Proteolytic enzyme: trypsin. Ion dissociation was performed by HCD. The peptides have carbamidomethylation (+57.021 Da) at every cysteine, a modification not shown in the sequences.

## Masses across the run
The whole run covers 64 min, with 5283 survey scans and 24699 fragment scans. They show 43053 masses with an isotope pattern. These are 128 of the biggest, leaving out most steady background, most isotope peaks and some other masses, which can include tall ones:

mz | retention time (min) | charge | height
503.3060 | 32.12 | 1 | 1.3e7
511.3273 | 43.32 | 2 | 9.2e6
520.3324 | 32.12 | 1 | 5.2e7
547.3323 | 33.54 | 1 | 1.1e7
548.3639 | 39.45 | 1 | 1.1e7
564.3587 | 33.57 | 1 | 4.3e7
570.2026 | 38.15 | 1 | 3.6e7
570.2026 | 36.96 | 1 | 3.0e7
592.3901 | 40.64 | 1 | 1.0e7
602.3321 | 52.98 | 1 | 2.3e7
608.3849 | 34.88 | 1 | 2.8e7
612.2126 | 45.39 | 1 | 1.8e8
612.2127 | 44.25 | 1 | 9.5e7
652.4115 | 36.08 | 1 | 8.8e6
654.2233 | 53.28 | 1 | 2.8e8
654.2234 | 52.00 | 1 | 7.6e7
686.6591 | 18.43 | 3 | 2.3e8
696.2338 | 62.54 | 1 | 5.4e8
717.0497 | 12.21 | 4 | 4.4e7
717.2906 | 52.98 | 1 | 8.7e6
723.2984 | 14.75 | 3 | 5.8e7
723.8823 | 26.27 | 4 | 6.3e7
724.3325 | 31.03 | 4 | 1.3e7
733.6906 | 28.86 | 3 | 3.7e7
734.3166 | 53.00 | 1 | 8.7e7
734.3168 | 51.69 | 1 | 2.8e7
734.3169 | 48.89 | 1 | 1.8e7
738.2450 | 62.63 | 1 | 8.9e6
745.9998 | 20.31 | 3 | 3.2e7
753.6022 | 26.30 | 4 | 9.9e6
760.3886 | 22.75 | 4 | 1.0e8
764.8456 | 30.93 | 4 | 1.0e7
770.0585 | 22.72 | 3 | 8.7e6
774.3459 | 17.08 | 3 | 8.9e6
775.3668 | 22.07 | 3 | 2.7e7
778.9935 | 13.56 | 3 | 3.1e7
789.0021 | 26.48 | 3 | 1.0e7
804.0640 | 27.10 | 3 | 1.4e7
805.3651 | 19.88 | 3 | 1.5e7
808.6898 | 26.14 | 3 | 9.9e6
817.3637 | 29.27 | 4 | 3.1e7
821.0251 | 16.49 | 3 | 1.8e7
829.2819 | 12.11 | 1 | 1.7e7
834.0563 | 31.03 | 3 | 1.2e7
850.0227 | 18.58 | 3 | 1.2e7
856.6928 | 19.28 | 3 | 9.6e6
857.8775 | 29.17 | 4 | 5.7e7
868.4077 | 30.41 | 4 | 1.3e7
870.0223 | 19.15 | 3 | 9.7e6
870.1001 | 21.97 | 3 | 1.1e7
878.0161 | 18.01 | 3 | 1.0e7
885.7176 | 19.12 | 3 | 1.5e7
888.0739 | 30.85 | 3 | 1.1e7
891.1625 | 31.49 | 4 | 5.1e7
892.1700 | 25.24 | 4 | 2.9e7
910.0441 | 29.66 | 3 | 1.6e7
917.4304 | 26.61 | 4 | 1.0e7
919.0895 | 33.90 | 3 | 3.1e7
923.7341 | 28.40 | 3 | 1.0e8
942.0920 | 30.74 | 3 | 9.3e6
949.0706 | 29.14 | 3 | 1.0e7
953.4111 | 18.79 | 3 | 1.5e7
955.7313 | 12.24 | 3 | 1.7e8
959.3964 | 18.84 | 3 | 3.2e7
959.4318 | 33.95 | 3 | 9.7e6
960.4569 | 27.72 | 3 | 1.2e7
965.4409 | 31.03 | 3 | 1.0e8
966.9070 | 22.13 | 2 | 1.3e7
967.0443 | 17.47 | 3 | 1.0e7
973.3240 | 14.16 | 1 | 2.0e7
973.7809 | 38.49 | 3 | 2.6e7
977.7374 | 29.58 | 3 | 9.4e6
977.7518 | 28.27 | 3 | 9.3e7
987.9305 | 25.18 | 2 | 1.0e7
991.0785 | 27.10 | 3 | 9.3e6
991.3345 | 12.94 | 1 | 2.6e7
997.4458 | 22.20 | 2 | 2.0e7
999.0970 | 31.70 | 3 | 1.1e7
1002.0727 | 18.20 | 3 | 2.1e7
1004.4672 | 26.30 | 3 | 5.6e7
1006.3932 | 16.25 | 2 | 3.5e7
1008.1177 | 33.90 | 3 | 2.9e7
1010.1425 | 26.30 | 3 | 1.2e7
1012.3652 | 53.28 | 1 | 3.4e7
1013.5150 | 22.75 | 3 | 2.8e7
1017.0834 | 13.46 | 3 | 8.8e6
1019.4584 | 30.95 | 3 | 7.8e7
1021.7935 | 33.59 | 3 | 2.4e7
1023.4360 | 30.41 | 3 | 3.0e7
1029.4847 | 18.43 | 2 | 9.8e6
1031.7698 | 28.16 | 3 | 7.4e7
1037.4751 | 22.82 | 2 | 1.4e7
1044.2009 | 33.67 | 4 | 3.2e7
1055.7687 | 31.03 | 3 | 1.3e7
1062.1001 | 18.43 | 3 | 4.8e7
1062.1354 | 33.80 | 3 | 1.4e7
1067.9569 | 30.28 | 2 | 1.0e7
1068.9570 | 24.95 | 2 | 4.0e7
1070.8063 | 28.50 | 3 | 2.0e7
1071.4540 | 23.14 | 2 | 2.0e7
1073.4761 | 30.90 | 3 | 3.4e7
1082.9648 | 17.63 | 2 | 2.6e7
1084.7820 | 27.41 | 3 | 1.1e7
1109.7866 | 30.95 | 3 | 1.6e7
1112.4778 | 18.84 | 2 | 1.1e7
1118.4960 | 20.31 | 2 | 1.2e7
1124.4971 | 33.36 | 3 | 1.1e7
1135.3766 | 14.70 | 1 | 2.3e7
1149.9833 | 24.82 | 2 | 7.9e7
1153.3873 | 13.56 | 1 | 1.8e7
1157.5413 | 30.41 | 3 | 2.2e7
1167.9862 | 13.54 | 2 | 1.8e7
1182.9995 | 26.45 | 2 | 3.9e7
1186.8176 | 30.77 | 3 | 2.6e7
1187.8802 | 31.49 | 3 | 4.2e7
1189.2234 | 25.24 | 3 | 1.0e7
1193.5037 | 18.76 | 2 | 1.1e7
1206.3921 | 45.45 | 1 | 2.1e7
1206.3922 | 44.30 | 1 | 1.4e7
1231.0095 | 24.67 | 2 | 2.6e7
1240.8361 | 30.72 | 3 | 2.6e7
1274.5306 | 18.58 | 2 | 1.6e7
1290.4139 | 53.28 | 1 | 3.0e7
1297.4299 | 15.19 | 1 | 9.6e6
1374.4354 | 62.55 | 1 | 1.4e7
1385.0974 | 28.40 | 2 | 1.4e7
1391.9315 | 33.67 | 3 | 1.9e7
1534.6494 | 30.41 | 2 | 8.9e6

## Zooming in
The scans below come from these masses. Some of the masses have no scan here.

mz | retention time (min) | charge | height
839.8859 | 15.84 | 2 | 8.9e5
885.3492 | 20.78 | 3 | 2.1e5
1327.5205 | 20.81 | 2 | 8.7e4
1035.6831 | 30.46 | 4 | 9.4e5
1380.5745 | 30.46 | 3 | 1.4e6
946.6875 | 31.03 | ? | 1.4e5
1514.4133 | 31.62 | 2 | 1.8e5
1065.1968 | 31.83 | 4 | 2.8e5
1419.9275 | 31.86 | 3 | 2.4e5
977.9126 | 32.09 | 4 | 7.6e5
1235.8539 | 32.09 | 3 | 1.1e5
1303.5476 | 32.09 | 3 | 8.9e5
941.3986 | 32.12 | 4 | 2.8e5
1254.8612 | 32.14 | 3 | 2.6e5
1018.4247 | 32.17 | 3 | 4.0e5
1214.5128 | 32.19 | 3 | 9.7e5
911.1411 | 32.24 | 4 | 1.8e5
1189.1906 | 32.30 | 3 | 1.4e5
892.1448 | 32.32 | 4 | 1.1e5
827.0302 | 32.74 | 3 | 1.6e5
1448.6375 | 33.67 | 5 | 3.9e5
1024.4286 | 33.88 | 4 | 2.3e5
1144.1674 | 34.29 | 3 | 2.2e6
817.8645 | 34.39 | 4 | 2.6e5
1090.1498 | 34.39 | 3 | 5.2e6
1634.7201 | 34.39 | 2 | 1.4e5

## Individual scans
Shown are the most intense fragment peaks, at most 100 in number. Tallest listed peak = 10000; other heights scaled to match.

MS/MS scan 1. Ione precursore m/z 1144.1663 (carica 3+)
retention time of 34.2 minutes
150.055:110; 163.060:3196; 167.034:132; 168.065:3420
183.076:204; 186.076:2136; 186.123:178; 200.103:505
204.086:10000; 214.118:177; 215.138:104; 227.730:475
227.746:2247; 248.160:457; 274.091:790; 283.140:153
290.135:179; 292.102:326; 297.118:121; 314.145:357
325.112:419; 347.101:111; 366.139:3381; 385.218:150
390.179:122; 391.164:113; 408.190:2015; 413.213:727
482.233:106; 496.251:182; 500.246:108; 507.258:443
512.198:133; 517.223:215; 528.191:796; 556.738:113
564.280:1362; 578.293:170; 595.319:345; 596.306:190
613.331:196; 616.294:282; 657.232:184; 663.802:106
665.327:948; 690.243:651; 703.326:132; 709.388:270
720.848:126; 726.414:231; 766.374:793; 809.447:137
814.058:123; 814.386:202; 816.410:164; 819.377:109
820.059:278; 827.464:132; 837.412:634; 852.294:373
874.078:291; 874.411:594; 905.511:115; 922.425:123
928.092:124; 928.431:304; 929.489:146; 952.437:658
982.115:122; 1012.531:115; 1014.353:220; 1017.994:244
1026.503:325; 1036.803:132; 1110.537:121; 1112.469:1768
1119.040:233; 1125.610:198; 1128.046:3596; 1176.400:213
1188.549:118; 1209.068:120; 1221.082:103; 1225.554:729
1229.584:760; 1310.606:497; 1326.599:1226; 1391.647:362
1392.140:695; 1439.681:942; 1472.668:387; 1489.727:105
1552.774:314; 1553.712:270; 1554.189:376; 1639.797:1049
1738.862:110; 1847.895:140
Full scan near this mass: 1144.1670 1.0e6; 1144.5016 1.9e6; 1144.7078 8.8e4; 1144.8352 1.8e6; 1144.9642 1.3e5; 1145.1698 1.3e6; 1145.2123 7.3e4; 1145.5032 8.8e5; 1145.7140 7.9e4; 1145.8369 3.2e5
Peptide call: AQNVSILTLCDATTGVCTK, glycosylated (about 1378 Da of glycan, composition uncertain) [probable, 90%]
Annotated peaks: 168.065 [HexNAc-2H2O oxonium], 183.076 [b2-NH3], 186.076 [HexNAc-H2O oxonium], 186.123 [NV-CO internal], 200.103 [b2], 204.086 [HexNAc oxonium], 214.118 [NV internal], 215.138 [LT internal], 248.160 [y2], 297.118 [b3-NH3], 314.145 [b3], 347.101 [CDA internal], 366.139 [HexHexNAc oxonium], 385.218 [a4], 390.179 [y3-H2O], 391.164 [y3-NH3], 408.190 [y3], 413.213 [b4], 482.233 [b5-H2O], 500.246 [b5], 507.258 [y4], 528.191 [Hex2HexNAc oxonium], 556.738 [y10++], 564.280 [y5], 595.319 [b6-H2O], 596.306 [b6-NH3], 613.331 [b6], 663.802 [y12++], 665.327 [y6], 709.388 [b7-NH3], 726.414 [b7], 766.374 [y7], 809.447 [b8-H2O], 820.059 [Y2+++], 827.464 [b8], 837.412 [y8], 874.078 [Y3+++], 874.411 [Y3+++ M+1], 928.092 [Y4+++], 928.431 [Y4+++ M+1], 952.437 [y9], 982.115 [Y5+++], 1026.503 [Y0++], 1112.469 [y10], 1128.046 [Y1++], 1225.554 [y11], 1229.584 [Y2++], 1310.606 [Y3++], 1326.599 [y12], 1391.647 [Y4++], 1392.140 [Y4++ M+1], 1439.681 [y13], 1472.668 [Y5++], 1552.774 [y14], 1639.797 [y15], 1738.862 [y16]

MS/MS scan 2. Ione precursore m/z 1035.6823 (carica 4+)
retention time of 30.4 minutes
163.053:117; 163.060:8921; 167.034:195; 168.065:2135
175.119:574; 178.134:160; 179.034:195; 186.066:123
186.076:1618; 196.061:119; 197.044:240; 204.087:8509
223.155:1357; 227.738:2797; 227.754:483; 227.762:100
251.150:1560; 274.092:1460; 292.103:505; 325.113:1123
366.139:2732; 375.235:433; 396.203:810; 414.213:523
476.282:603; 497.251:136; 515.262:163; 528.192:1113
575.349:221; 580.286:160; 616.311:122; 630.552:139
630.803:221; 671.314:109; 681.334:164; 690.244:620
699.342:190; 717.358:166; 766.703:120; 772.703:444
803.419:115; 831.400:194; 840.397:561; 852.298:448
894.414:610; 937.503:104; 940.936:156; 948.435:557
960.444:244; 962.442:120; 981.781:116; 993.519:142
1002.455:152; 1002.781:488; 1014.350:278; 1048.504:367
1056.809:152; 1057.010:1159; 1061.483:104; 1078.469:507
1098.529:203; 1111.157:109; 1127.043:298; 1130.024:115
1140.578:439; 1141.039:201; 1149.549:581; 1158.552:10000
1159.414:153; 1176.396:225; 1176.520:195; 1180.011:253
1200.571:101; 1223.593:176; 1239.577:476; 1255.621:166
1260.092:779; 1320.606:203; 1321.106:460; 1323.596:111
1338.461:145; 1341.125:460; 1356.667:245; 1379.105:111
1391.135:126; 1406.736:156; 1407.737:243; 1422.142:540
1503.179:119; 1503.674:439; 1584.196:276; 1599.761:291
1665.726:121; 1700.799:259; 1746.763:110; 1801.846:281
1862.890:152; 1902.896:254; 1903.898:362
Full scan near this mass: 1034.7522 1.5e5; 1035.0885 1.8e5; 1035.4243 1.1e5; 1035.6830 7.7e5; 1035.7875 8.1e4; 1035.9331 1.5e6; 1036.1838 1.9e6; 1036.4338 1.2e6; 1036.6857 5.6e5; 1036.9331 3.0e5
Peptide call: HLYTTTGGETDFTNVTSLR with an N-glycan of about 2027 Da, composition not settled [probable, 90%]
Annotated peaks: 168.065 [HexNAc-2H2O oxonium], 175.119 [y1], 186.076 [HexNAc-H2O oxonium], 204.087 [HexNAc oxonium], 223.155 [a2], 251.150 [b2], 366.139 [HexHexNAc oxonium], 375.235 [y3], 396.203 [b3-H2O], 414.213 [b3], 476.282 [y4], 497.251 [b4-H2O], 515.262 [b4], 528.192 [Hex2HexNAc oxonium], 575.349 [y5], 616.311 [b5], 630.552 [Y2++++], 630.803 [Y2++++ M+1], 699.342 [b6-H2O], 717.358 [b6], 772.703 [Y1+++], 831.400 [b8], 840.397 [Y2+++], 894.414 [Y3+++], 937.503 [y8], 948.435 [Y4+++], 960.444 [b9], 1002.455 [Y5+++], 1002.781 [Y5+++ M+1], 1057.010 [Y0++], 1061.483 [b10], 1158.552 [Y1++], 1176.520 [b11], 1260.092 [Y2++], 1323.596 [b12], 1341.125 [Y3++], 1422.142 [Y4++], 1503.179 [Y5++], 1862.890 [y17]

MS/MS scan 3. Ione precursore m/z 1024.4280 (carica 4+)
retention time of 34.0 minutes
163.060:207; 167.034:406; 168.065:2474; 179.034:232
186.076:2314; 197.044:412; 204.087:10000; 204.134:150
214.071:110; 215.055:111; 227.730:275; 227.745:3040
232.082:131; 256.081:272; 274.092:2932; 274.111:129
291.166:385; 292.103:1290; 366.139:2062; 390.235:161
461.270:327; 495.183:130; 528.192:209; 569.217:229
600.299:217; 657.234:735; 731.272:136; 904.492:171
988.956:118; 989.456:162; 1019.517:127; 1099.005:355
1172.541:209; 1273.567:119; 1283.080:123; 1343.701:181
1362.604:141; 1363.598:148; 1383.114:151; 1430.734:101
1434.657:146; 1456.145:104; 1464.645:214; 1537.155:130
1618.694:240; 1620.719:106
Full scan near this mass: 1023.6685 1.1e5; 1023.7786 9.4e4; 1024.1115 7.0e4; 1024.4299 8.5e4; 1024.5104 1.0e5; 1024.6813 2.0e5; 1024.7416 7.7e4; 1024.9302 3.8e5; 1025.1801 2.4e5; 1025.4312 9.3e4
Peptide call: TNSTCSPNLDACLVAVSGK, glycosylated (about 2101 Da of glycan, composition uncertain) [probable, 90%]
Annotated peaks: 168.065 [HexNAc-2H2O oxonium], 186.076 [HexNAc-H2O oxonium], 204.087 [HexNAc oxonium], 204.134 [y2], 274.092 [NeuAc-H2O oxonium], 291.166 [y3], 292.103 [NeuAc oxonium], 366.139 [HexHexNAc oxonium], 390.235 [y4], 461.270 [y5], 528.192 [Hex2HexNAc oxonium], 657.234 [HexHexNAcNeuAc oxonium], 731.272 [b7-NH3], 904.492 [y9], 1019.517 [y10], 1099.005 [Y1++], 1273.567 [Y2+Fuc++], 1343.701 [y13], 1362.604 [Y4++], 1430.734 [y14]

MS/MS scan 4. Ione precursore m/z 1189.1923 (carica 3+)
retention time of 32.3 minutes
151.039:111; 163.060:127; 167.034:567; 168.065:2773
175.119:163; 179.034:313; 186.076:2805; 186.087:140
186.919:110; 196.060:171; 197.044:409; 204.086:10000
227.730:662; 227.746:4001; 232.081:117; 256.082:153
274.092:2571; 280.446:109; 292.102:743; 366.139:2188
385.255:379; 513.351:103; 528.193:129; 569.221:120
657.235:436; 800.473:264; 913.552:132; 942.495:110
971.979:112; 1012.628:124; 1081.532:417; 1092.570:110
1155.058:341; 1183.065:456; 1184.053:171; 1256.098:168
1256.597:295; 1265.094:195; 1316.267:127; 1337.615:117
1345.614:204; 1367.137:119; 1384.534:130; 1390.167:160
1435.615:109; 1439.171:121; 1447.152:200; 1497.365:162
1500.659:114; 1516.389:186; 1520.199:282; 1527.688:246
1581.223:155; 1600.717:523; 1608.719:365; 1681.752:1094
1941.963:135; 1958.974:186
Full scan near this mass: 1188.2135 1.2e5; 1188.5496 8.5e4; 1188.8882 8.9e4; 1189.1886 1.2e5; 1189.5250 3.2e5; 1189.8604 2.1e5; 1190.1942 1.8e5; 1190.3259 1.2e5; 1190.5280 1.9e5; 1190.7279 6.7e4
Peptide call: GEGNETNNMVITWKPLR plus an N-glycan near 1607 Da; its composition is open [probable, 90%]
Annotated peaks: 168.065 [HexNAc-2H2O oxonium], 175.119 [y1], 186.076 [HexNAc-H2O oxonium], 204.086 [HexNAc oxonium], 366.139 [HexHexNAc oxonium], 385.255 [y3], 513.351 [y4], 528.193 [Hex2HexNAc oxonium], 800.473 [y6], 913.552 [y7], 1012.628 [y8], 1081.532 [Y1++], 1183.065 [Y2++], 1256.098 [Y2+Fuc++], 1256.597 [Y2+Fuc++ M+1], 1958.974 [Y0]

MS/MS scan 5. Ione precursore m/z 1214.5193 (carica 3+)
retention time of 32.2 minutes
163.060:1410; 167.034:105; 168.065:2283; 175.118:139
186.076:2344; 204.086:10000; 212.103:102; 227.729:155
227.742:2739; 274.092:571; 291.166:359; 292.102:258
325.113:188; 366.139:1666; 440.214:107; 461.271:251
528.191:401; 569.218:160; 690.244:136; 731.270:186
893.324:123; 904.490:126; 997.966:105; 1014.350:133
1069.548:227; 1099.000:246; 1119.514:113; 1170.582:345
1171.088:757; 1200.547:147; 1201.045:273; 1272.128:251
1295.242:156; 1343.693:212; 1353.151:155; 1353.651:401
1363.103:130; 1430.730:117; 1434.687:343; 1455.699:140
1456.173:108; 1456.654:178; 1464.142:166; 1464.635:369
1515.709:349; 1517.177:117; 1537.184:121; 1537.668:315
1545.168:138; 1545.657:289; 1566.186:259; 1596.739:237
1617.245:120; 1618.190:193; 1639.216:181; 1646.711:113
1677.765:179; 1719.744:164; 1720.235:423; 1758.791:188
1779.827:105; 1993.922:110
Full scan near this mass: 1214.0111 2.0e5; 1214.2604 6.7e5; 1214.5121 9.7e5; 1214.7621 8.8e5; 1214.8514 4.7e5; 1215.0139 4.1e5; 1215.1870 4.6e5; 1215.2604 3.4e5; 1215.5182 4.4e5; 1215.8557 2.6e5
Peptide call: TNSTCSPNLDACLVAVSGK with an N-glycan of about 1648 Da, composition not settled [probable, 90%]
Annotated peaks: 168.065 [HexNAc-2H2O oxonium], 186.076 [HexNAc-H2O oxonium], 204.086 [HexNAc oxonium], 212.103 [PN internal], 291.166 [y3], 366.139 [HexHexNAc oxonium], 440.214 [PNLD internal], 461.271 [y5], 528.191 [Hex2HexNAc oxonium], 731.270 [b7-NH3], 904.490 [y9], 1099.000 [Y1++], 1200.547 [Y2++], 1201.045 [Y2++ M+1], 1343.693 [y13], 1430.730 [y14], 1993.922 [Y0]

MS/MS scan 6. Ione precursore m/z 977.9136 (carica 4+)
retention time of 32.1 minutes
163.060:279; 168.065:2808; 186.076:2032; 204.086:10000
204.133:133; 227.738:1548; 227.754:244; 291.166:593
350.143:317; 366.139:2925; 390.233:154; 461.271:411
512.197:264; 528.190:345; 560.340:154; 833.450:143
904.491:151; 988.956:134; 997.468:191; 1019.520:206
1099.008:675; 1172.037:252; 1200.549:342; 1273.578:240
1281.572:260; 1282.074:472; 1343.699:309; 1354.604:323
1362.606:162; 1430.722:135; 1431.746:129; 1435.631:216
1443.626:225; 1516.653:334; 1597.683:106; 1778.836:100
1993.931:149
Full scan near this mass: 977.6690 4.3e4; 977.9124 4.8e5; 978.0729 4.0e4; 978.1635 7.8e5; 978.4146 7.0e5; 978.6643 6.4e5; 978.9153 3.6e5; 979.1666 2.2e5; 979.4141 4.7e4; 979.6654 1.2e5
Peptide call: TNSTCSPNLDACLVAVSGK, glycosylated (about 1915 Da of glycan, composition uncertain) [probable, 90%]
Annotated peaks: 168.065 [HexNAc-2H2O oxonium], 186.076 [HexNAc-H2O oxonium], 204.086 [HexNAc oxonium], 204.133 [y2], 291.166 [y3], 366.139 [HexHexNAc oxonium], 390.233 [y4], 461.271 [y5], 512.197 [HexHexNAcFuc oxonium], 528.190 [Hex2HexNAc oxonium], 560.340 [y6], 833.450 [y8], 904.491 [y9], 997.468 [Y0++], 1019.520 [y10], 1099.008 [Y1++], 1172.037 [Y1+Fuc++], 1200.549 [Y2++], 1273.578 [Y2+Fuc++], 1281.572 [Y3++], 1282.074 [Y3++ M+1], 1343.699 [y13], 1362.606 [Y4++], 1430.722 [y14], 1443.626 [Y5++], 1516.653 [b14-NH3], 1778.836 [y17], 1993.931 [Y0]

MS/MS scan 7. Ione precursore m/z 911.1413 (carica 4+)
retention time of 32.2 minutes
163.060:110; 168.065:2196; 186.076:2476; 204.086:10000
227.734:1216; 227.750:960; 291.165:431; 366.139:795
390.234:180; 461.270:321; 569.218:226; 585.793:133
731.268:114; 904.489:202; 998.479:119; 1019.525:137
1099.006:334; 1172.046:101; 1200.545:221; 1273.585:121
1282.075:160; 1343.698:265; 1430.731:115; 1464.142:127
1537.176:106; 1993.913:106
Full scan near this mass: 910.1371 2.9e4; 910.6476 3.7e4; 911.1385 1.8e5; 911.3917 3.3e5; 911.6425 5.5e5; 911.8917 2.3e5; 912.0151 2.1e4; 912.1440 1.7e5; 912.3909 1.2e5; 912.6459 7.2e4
Peptide call: TN(HexNAc5Hex3Fuc1)STCSPNLDACLVAVSGK [probable, 90%]
Annotated peaks: 168.065 [HexNAc-2H2O oxonium], 186.076 [HexNAc-H2O oxonium], 204.086 [HexNAc oxonium], 291.165 [y3], 366.139 [HexHexNAc oxonium], 390.234 [y4], 461.270 [y5], 731.268 [b7-NH3], 904.489 [y9], 1019.525 [y10], 1099.006 [Y1++], 1172.046 [Y1+Fuc++], 1200.545 [Y2++], 1273.585 [Y2+Fuc++], 1343.698 [y13], 1430.731 [y14], 1993.913 [Y0]

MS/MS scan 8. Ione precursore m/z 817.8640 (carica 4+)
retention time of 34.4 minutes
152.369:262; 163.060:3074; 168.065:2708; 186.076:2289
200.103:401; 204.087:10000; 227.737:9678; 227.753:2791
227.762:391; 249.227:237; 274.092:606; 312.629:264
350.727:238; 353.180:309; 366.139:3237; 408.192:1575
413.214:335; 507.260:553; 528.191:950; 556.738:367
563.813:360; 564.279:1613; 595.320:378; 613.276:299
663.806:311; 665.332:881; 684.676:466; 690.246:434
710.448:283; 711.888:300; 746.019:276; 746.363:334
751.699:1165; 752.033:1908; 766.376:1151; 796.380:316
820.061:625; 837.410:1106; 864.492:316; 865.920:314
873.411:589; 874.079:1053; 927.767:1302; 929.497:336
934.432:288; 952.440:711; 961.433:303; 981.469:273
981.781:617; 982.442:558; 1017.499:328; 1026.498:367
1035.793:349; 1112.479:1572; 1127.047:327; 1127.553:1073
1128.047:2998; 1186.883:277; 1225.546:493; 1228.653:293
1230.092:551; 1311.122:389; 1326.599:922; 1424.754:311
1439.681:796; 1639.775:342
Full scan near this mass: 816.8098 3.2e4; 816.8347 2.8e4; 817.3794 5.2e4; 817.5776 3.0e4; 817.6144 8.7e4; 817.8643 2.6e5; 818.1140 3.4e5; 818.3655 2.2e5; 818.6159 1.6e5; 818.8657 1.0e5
Peptide call: AQN(HexNAc2Hex5)VSILTLCDATTGVCTK [probable, 90%]
Annotated peaks: 168.065 [HexNAc-2H2O oxonium], 186.076 [HexNAc-H2O oxonium], 200.103 [b2], 204.087 [HexNAc oxonium], 366.139 [HexHexNAc oxonium], 408.192 [y3], 413.214 [b4], 507.260 [y4], 528.191 [Hex2HexNAc oxonium], 556.738 [y10++], 564.279 [y5], 595.320 [b6-H2O], 613.276 [y11++], 663.806 [y12++], 665.332 [y6], 684.676 [Y0+++], 766.376 [y7], 820.061 [Y2+++], 837.410 [y8], 874.079 [Y3+++], 934.432 [y9-H2O], 952.440 [y9], 1026.498 [Y0++], 1112.479 [y10], 1128.047 [Y1++], 1225.546 [y11], 1326.599 [y12], 1439.681 [y13], 1639.775 [y15]

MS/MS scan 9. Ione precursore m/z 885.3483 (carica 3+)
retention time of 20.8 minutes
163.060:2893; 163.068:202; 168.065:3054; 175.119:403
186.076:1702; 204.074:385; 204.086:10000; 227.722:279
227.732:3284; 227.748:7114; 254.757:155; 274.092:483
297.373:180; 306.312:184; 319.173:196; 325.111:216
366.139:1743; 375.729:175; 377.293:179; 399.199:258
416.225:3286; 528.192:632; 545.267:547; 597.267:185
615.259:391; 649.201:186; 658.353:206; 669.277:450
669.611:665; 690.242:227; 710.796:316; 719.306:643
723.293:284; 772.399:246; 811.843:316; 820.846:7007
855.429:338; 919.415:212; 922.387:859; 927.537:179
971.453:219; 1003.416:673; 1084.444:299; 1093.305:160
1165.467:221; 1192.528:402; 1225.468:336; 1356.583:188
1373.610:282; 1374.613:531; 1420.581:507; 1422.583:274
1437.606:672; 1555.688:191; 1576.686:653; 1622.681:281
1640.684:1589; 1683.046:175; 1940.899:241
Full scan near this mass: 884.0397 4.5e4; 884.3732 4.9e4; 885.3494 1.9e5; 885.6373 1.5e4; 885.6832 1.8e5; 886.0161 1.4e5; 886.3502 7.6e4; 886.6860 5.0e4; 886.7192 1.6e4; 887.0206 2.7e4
Peptide call: MN(HexNAc2Hex5)GTDM(ox)NLEPGSR [probable, 90%]
Annotated peaks: 168.065 [HexNAc-2H2O oxonium], 175.119 [y1], 186.076 [HexNAc-H2O oxonium], 204.086 [HexNAc oxonium], 319.173 [y3], 366.139 [HexHexNAc oxonium], 399.199 [y4-NH3], 416.225 [y4], 528.192 [Hex2HexNAc oxonium], 545.267 [y5], 615.259 [Y2+++], 649.201 [b6-NH3], 658.353 [y6], 669.277 [Y3+++], 669.611 [Y3+++ M+1], 719.306 [Y0++], 723.293 [Y4+++], 772.399 [y7], 820.846 [Y1++], 855.429 [y8-CH4SO], 922.387 [Y2++], 1003.416 [Y3++], 1084.444 [Y4++], 1165.467 [Y5++], 1192.528 [y11], 1437.606 [Y0], 1640.684 [Y1]

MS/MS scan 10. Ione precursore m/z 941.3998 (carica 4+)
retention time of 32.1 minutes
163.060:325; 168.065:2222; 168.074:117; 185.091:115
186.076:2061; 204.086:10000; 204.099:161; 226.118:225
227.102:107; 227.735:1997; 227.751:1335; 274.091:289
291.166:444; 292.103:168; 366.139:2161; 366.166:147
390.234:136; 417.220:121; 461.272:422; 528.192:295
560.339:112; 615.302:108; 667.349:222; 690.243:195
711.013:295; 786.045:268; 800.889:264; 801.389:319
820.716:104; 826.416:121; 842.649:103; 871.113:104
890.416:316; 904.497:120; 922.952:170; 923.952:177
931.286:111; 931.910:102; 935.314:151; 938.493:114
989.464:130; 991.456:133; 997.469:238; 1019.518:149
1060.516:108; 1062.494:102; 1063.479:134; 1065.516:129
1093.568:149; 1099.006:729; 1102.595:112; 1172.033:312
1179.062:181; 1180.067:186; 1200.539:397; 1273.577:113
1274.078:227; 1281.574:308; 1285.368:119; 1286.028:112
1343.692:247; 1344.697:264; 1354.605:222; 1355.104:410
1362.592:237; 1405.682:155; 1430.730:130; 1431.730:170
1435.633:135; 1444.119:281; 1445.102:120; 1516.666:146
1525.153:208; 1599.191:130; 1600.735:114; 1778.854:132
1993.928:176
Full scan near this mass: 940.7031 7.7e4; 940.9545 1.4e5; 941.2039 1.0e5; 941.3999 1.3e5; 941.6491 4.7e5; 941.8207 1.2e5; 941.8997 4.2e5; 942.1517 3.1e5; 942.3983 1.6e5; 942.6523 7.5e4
Peptide call: TNSTCSPNLDACLVAVSGK, glycosylated (about 1769 Da of glycan, composition uncertain) [probable, 90%]
Annotated peaks: 168.065 [HexNAc-2H2O oxonium], 185.091 [SP internal], 186.076 [HexNAc-H2O oxonium], 204.086 [HexNAc oxonium], 291.166 [y3], 366.139 [HexHexNAc oxonium], 390.234 [y4], 461.272 [y5], 528.192 [Hex2HexNAc oxonium], 560.339 [y6], 904.497 [y9], 997.469 [Y0++], 1019.518 [y10], 1099.006 [Y1++], 1172.033 [Y1+Fuc++], 1200.539 [Y2++], 1273.577 [Y2+Fuc++], 1274.078 [Y2+Fuc++ M+1], 1281.574 [Y3++], 1343.692 [y13], 1344.697 [y13 M+1], 1362.592 [Y4++], 1430.730 [y14], 1431.730 [y14 M+1], 1778.854 [y17], 1993.928 [Y0]

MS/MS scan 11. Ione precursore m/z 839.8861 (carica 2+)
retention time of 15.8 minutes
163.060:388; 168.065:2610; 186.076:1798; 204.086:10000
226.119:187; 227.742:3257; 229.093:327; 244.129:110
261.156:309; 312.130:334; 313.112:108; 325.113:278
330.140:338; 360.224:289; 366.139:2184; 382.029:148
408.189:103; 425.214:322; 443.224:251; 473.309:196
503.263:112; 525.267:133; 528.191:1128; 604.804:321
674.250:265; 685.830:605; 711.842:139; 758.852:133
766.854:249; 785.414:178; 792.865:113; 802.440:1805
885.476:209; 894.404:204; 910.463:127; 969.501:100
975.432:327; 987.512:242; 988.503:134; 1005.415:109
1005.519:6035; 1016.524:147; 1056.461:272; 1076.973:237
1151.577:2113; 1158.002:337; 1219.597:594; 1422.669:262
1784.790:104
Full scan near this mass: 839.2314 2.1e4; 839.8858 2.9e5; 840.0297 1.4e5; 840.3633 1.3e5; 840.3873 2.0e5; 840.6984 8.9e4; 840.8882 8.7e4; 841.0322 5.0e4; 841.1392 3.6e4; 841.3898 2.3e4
Peptide call: N(HexNAc2Hex2Fuc1)NTIVNK [probable, 90%]
Annotated peaks: 168.065 [HexNAc-2H2O oxonium], 186.076 [HexNAc-H2O oxonium], 204.086 [HexNAc oxonium], 229.093 [b2], 244.129 [y2-NH3], 261.156 [y2], 312.130 [b3-H2O], 313.112 [b3-NH3], 330.140 [b3], 360.224 [y3], 366.139 [HexHexNAc oxonium], 425.214 [b4-H2O], 443.224 [b4], 473.309 [y4], 503.263 [Y1++], 525.267 [b5-NH3], 528.191 [Hex2HexNAc oxonium], 604.804 [Y2++], 685.830 [Y3++], 766.854 [Y4++], 802.440 [Y0], 1005.519 [Y1], 1151.577 [Y1+Fuc]

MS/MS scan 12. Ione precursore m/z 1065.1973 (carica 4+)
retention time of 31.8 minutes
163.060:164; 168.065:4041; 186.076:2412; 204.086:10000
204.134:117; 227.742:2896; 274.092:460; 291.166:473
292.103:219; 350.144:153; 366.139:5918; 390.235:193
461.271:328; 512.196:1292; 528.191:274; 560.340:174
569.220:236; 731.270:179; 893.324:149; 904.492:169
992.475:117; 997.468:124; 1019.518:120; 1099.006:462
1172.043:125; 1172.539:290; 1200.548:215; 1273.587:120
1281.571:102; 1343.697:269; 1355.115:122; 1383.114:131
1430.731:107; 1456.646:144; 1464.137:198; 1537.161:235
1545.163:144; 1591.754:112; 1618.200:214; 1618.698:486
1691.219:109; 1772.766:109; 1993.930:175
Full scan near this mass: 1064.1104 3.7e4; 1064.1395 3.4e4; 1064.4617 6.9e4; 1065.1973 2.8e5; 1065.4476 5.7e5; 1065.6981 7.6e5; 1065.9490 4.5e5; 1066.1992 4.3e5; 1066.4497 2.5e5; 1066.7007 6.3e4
Peptide call: TN(HexNAc5Hex5Fuc1NeuAc1)STCSPNLDACLVAVSGK selected as M+1 [probable, 90%]
Annotated peaks: 168.065 [HexNAc-2H2O oxonium], 186.076 [HexNAc-H2O oxonium], 204.086 [HexNAc oxonium], 204.134 [y2], 274.092 [NeuAc-H2O oxonium], 291.166 [y3], 292.103 [NeuAc oxonium], 366.139 [HexHexNAc oxonium], 390.235 [y4], 461.271 [y5], 512.196 [HexHexNAcFuc oxonium], 528.191 [Hex2HexNAc oxonium], 560.340 [y6], 731.270 [b7-NH3], 904.492 [y9], 997.468 [Y0++], 1019.518 [y10], 1099.006 [Y1++], 1172.043 [Y1+Fuc++], 1172.539 [Y1+Fuc++ M+1], 1200.548 [Y2++], 1273.587 [Y2+Fuc++], 1281.571 [Y3++], 1343.697 [y13], 1430.731 [y14], 1993.930 [Y0]

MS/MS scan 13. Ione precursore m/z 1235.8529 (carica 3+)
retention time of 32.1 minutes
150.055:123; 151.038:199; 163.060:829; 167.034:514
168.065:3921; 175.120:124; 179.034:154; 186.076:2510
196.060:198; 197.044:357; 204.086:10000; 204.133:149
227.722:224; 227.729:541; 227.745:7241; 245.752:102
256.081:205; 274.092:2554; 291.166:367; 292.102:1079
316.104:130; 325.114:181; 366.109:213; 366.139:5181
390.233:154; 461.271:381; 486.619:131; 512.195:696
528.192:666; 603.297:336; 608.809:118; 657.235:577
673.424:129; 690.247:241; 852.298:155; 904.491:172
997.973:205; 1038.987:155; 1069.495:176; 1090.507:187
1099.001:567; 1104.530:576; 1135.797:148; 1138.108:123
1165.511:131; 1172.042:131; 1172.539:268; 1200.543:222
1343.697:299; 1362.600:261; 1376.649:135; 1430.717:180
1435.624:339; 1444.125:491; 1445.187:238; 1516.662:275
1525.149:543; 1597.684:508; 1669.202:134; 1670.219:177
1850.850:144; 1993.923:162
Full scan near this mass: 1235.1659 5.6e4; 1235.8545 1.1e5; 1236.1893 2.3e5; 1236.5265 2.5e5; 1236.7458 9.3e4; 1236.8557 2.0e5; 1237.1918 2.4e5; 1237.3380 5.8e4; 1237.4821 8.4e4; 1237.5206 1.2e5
Peptide call: TNSTCSPNLDACLVAVSGK with an N-glycan of about 1712 Da, composition not settled [probable, 90%]
Annotated peaks: 168.065 [HexNAc-2H2O oxonium], 186.076 [HexNAc-H2O oxonium], 204.086 [HexNAc oxonium], 204.133 [y2], 291.166 [y3], 366.139 [HexHexNAc oxonium], 390.233 [y4], 461.271 [y5], 512.195 [HexHexNAcFuc oxonium], 528.192 [Hex2HexNAc oxonium], 673.424 [y7], 904.491 [y9], 1099.001 [Y1++], 1172.042 [Y1+Fuc++], 1172.539 [Y1+Fuc++ M+1], 1200.543 [Y2++], 1343.697 [y13], 1362.600 [Y4++], 1430.717 [y14], 1993.923 [Y0]

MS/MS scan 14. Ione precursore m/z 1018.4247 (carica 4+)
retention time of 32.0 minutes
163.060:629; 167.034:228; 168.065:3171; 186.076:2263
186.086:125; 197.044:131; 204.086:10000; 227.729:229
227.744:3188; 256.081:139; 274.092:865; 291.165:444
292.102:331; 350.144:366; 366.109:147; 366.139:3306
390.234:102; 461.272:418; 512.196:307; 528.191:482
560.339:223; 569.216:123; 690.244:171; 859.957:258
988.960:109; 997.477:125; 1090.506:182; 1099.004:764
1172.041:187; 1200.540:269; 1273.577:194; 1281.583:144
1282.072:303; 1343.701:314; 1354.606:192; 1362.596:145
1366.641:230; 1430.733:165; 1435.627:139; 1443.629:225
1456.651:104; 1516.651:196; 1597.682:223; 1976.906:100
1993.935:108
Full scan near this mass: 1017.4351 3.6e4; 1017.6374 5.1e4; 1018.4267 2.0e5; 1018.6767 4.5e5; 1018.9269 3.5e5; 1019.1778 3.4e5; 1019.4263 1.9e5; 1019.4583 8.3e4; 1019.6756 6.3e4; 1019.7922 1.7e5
Peptide call: TNSTCSPNLDACLVAVSGK carrying about 2077 Da of N-glycan of unsettled composition [probable, 90%]
Annotated peaks: 168.065 [HexNAc-2H2O oxonium], 186.076 [HexNAc-H2O oxonium], 204.086 [HexNAc oxonium], 291.165 [y3], 366.139 [HexHexNAc oxonium], 390.234 [y4], 461.272 [y5], 512.196 [HexHexNAcFuc oxonium], 528.191 [Hex2HexNAc oxonium], 560.339 [y6], 997.477 [Y0++], 1099.004 [Y1++], 1172.041 [Y1+Fuc++], 1200.540 [Y2++], 1273.577 [Y2+Fuc++], 1281.583 [Y3++], 1343.701 [y13], 1362.596 [Y4++], 1430.733 [y14], 1443.629 [Y5++], 1516.651 [b14-NH3], 1993.935 [Y0]

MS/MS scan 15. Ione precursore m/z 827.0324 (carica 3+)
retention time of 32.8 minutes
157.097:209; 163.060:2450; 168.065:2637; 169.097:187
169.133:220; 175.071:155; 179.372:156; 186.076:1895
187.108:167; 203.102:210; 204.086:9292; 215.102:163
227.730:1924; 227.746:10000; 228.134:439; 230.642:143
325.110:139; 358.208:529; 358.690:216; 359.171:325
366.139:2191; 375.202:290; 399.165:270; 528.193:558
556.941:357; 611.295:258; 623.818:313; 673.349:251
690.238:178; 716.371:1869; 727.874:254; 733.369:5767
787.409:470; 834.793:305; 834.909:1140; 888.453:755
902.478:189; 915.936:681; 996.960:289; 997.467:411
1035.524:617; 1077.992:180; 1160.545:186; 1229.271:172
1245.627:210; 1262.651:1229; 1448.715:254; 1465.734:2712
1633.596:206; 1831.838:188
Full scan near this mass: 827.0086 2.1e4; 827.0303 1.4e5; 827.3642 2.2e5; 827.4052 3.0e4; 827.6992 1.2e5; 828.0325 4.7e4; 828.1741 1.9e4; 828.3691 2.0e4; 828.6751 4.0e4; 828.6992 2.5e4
Peptide call: IN(HexNAc2Hex5)FTAPFNPNK [probable, 90%]
Annotated peaks: 168.065 [HexNAc-2H2O oxonium], 169.097 [AP internal], 186.076 [HexNAc-H2O oxonium], 204.086 [HexNAc oxonium], 228.134 [b2], 358.208 [y3], 358.690 [y6++], 359.171 [PFN internal], 366.139 [HexHexNAc oxonium], 375.202 [b3], 528.193 [Hex2HexNAc oxonium], 556.941 [Y2+++], 716.371 [y6], 733.369 [Y1++], 787.409 [y7], 834.909 [Y2++], 888.453 [y8], 915.936 [Y3++], 996.960 [Y4++], 997.467 [Y4++ M+1], 1035.524 [y9], 1077.992 [Y5++], 1262.651 [Y0], 1465.734 [Y1]

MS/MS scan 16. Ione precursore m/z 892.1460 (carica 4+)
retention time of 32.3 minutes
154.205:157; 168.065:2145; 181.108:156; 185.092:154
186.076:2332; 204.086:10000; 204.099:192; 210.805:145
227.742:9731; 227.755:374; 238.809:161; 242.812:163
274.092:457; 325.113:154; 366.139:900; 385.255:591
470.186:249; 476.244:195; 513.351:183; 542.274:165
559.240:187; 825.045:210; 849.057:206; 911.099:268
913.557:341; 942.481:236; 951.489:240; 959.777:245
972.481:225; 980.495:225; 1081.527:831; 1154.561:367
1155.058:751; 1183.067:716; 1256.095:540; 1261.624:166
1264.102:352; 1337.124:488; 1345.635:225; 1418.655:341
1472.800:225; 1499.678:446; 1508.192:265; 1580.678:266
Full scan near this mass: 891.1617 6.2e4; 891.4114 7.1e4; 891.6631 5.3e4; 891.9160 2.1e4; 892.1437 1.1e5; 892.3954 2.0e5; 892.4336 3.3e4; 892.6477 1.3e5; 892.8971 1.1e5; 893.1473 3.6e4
Peptide call: GEGN(HexNAc4Hex4Fuc1)ETNNMVITWKPLR [probable, 90%]
Annotated peaks: 168.065 [HexNAc-2H2O oxonium], 186.076 [HexNAc-H2O oxonium], 204.086 [HexNAc oxonium], 366.139 [HexHexNAc oxonium], 385.255 [y3], 476.244 [y16++++], 513.351 [y4], 913.557 [y7], 942.481 [y16-H2O++], 951.489 [y16++], 1081.527 [Y1++], 1154.561 [Y1+Fuc++], 1155.058 [Y1+Fuc++ M+1], 1183.067 [Y2++], 1256.095 [Y2+Fuc++], 1264.102 [Y3++], 1472.800 [y12]

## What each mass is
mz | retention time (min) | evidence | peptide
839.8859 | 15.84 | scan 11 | N(HexNAc2Hex2Fuc1)NTIVNK
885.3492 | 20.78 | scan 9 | MN(HexNAc2Hex5)GTDM(ox)NLEPGSR
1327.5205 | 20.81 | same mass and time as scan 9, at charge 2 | MN(HexNAc2Hex5)GTDM(ox)NLEPGSR
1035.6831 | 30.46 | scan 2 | HLYTTTGGETDFTNVTSLR carrying about 2027 Da of N-glycan of unsettled composition
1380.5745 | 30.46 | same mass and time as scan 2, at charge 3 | HLYTTTGGETDFTNVTSLR plus an N-glycan near 2027 Da; its composition is open
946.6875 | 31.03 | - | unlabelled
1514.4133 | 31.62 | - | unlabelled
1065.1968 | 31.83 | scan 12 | TN(HexNAc5Hex5Fuc1NeuAc1)STCSPNLDACLVAVSGK selected as M+1
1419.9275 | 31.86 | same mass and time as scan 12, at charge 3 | TN(HexNAc5Hex5Fuc1NeuAc1)STCSPNLDACLVAVSGK selected as M+1
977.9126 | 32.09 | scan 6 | TNSTCSPNLDACLVAVSGK plus an N-glycan near 1915 Da; its composition is open
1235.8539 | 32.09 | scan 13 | TNSTCSPNLDACLVAVSGK, glycosylated (about 1712 Da of glycan, composition uncertain)
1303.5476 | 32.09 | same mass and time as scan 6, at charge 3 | TNSTCSPNLDACLVAVSGK carrying about 1915 Da of N-glycan of unsettled composition
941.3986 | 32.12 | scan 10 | TNSTCSPNLDACLVAVSGK with an N-glycan of about 1769 Da, composition not settled
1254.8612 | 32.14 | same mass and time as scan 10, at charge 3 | TNSTCSPNLDACLVAVSGK carrying about 1769 Da of N-glycan of unsettled composition
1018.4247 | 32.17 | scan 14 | TNSTCSPNLDACLVAVSGK with an N-glycan of about 2077 Da, composition not settled
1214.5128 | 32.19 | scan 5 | TNSTCSPNLDACLVAVSGK plus an N-glycan near 1648 Da; its composition is open
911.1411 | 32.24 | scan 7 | TN(HexNAc5Hex3Fuc1)STCSPNLDACLVAVSGK
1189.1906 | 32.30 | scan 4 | GEGNETNNMVITWKPLR plus an N-glycan near 1607 Da; its composition is open
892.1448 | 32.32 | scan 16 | GEGN(HexNAc4Hex4Fuc1)ETNNMVITWKPLR
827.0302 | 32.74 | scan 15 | IN(HexNAc2Hex5)FTAPFNPNK
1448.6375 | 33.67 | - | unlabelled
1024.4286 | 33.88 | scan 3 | TNSTCSPNLDACLVAVSGK with an N-glycan of about 2101 Da, composition not settled
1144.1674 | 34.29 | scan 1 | AQNVSILTLCDATTGVCTK plus an N-glycan near 1378 Da; its composition is open
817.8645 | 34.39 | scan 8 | AQN(HexNAc2Hex5)VSILTLCDATTGVCTK
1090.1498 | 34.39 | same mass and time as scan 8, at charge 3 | AQN(HexNAc2Hex5)VSILTLCDATTGVCTK
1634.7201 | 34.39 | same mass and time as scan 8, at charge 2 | AQN(HexNAc2Hex5)VSILTLCDATTGVCTK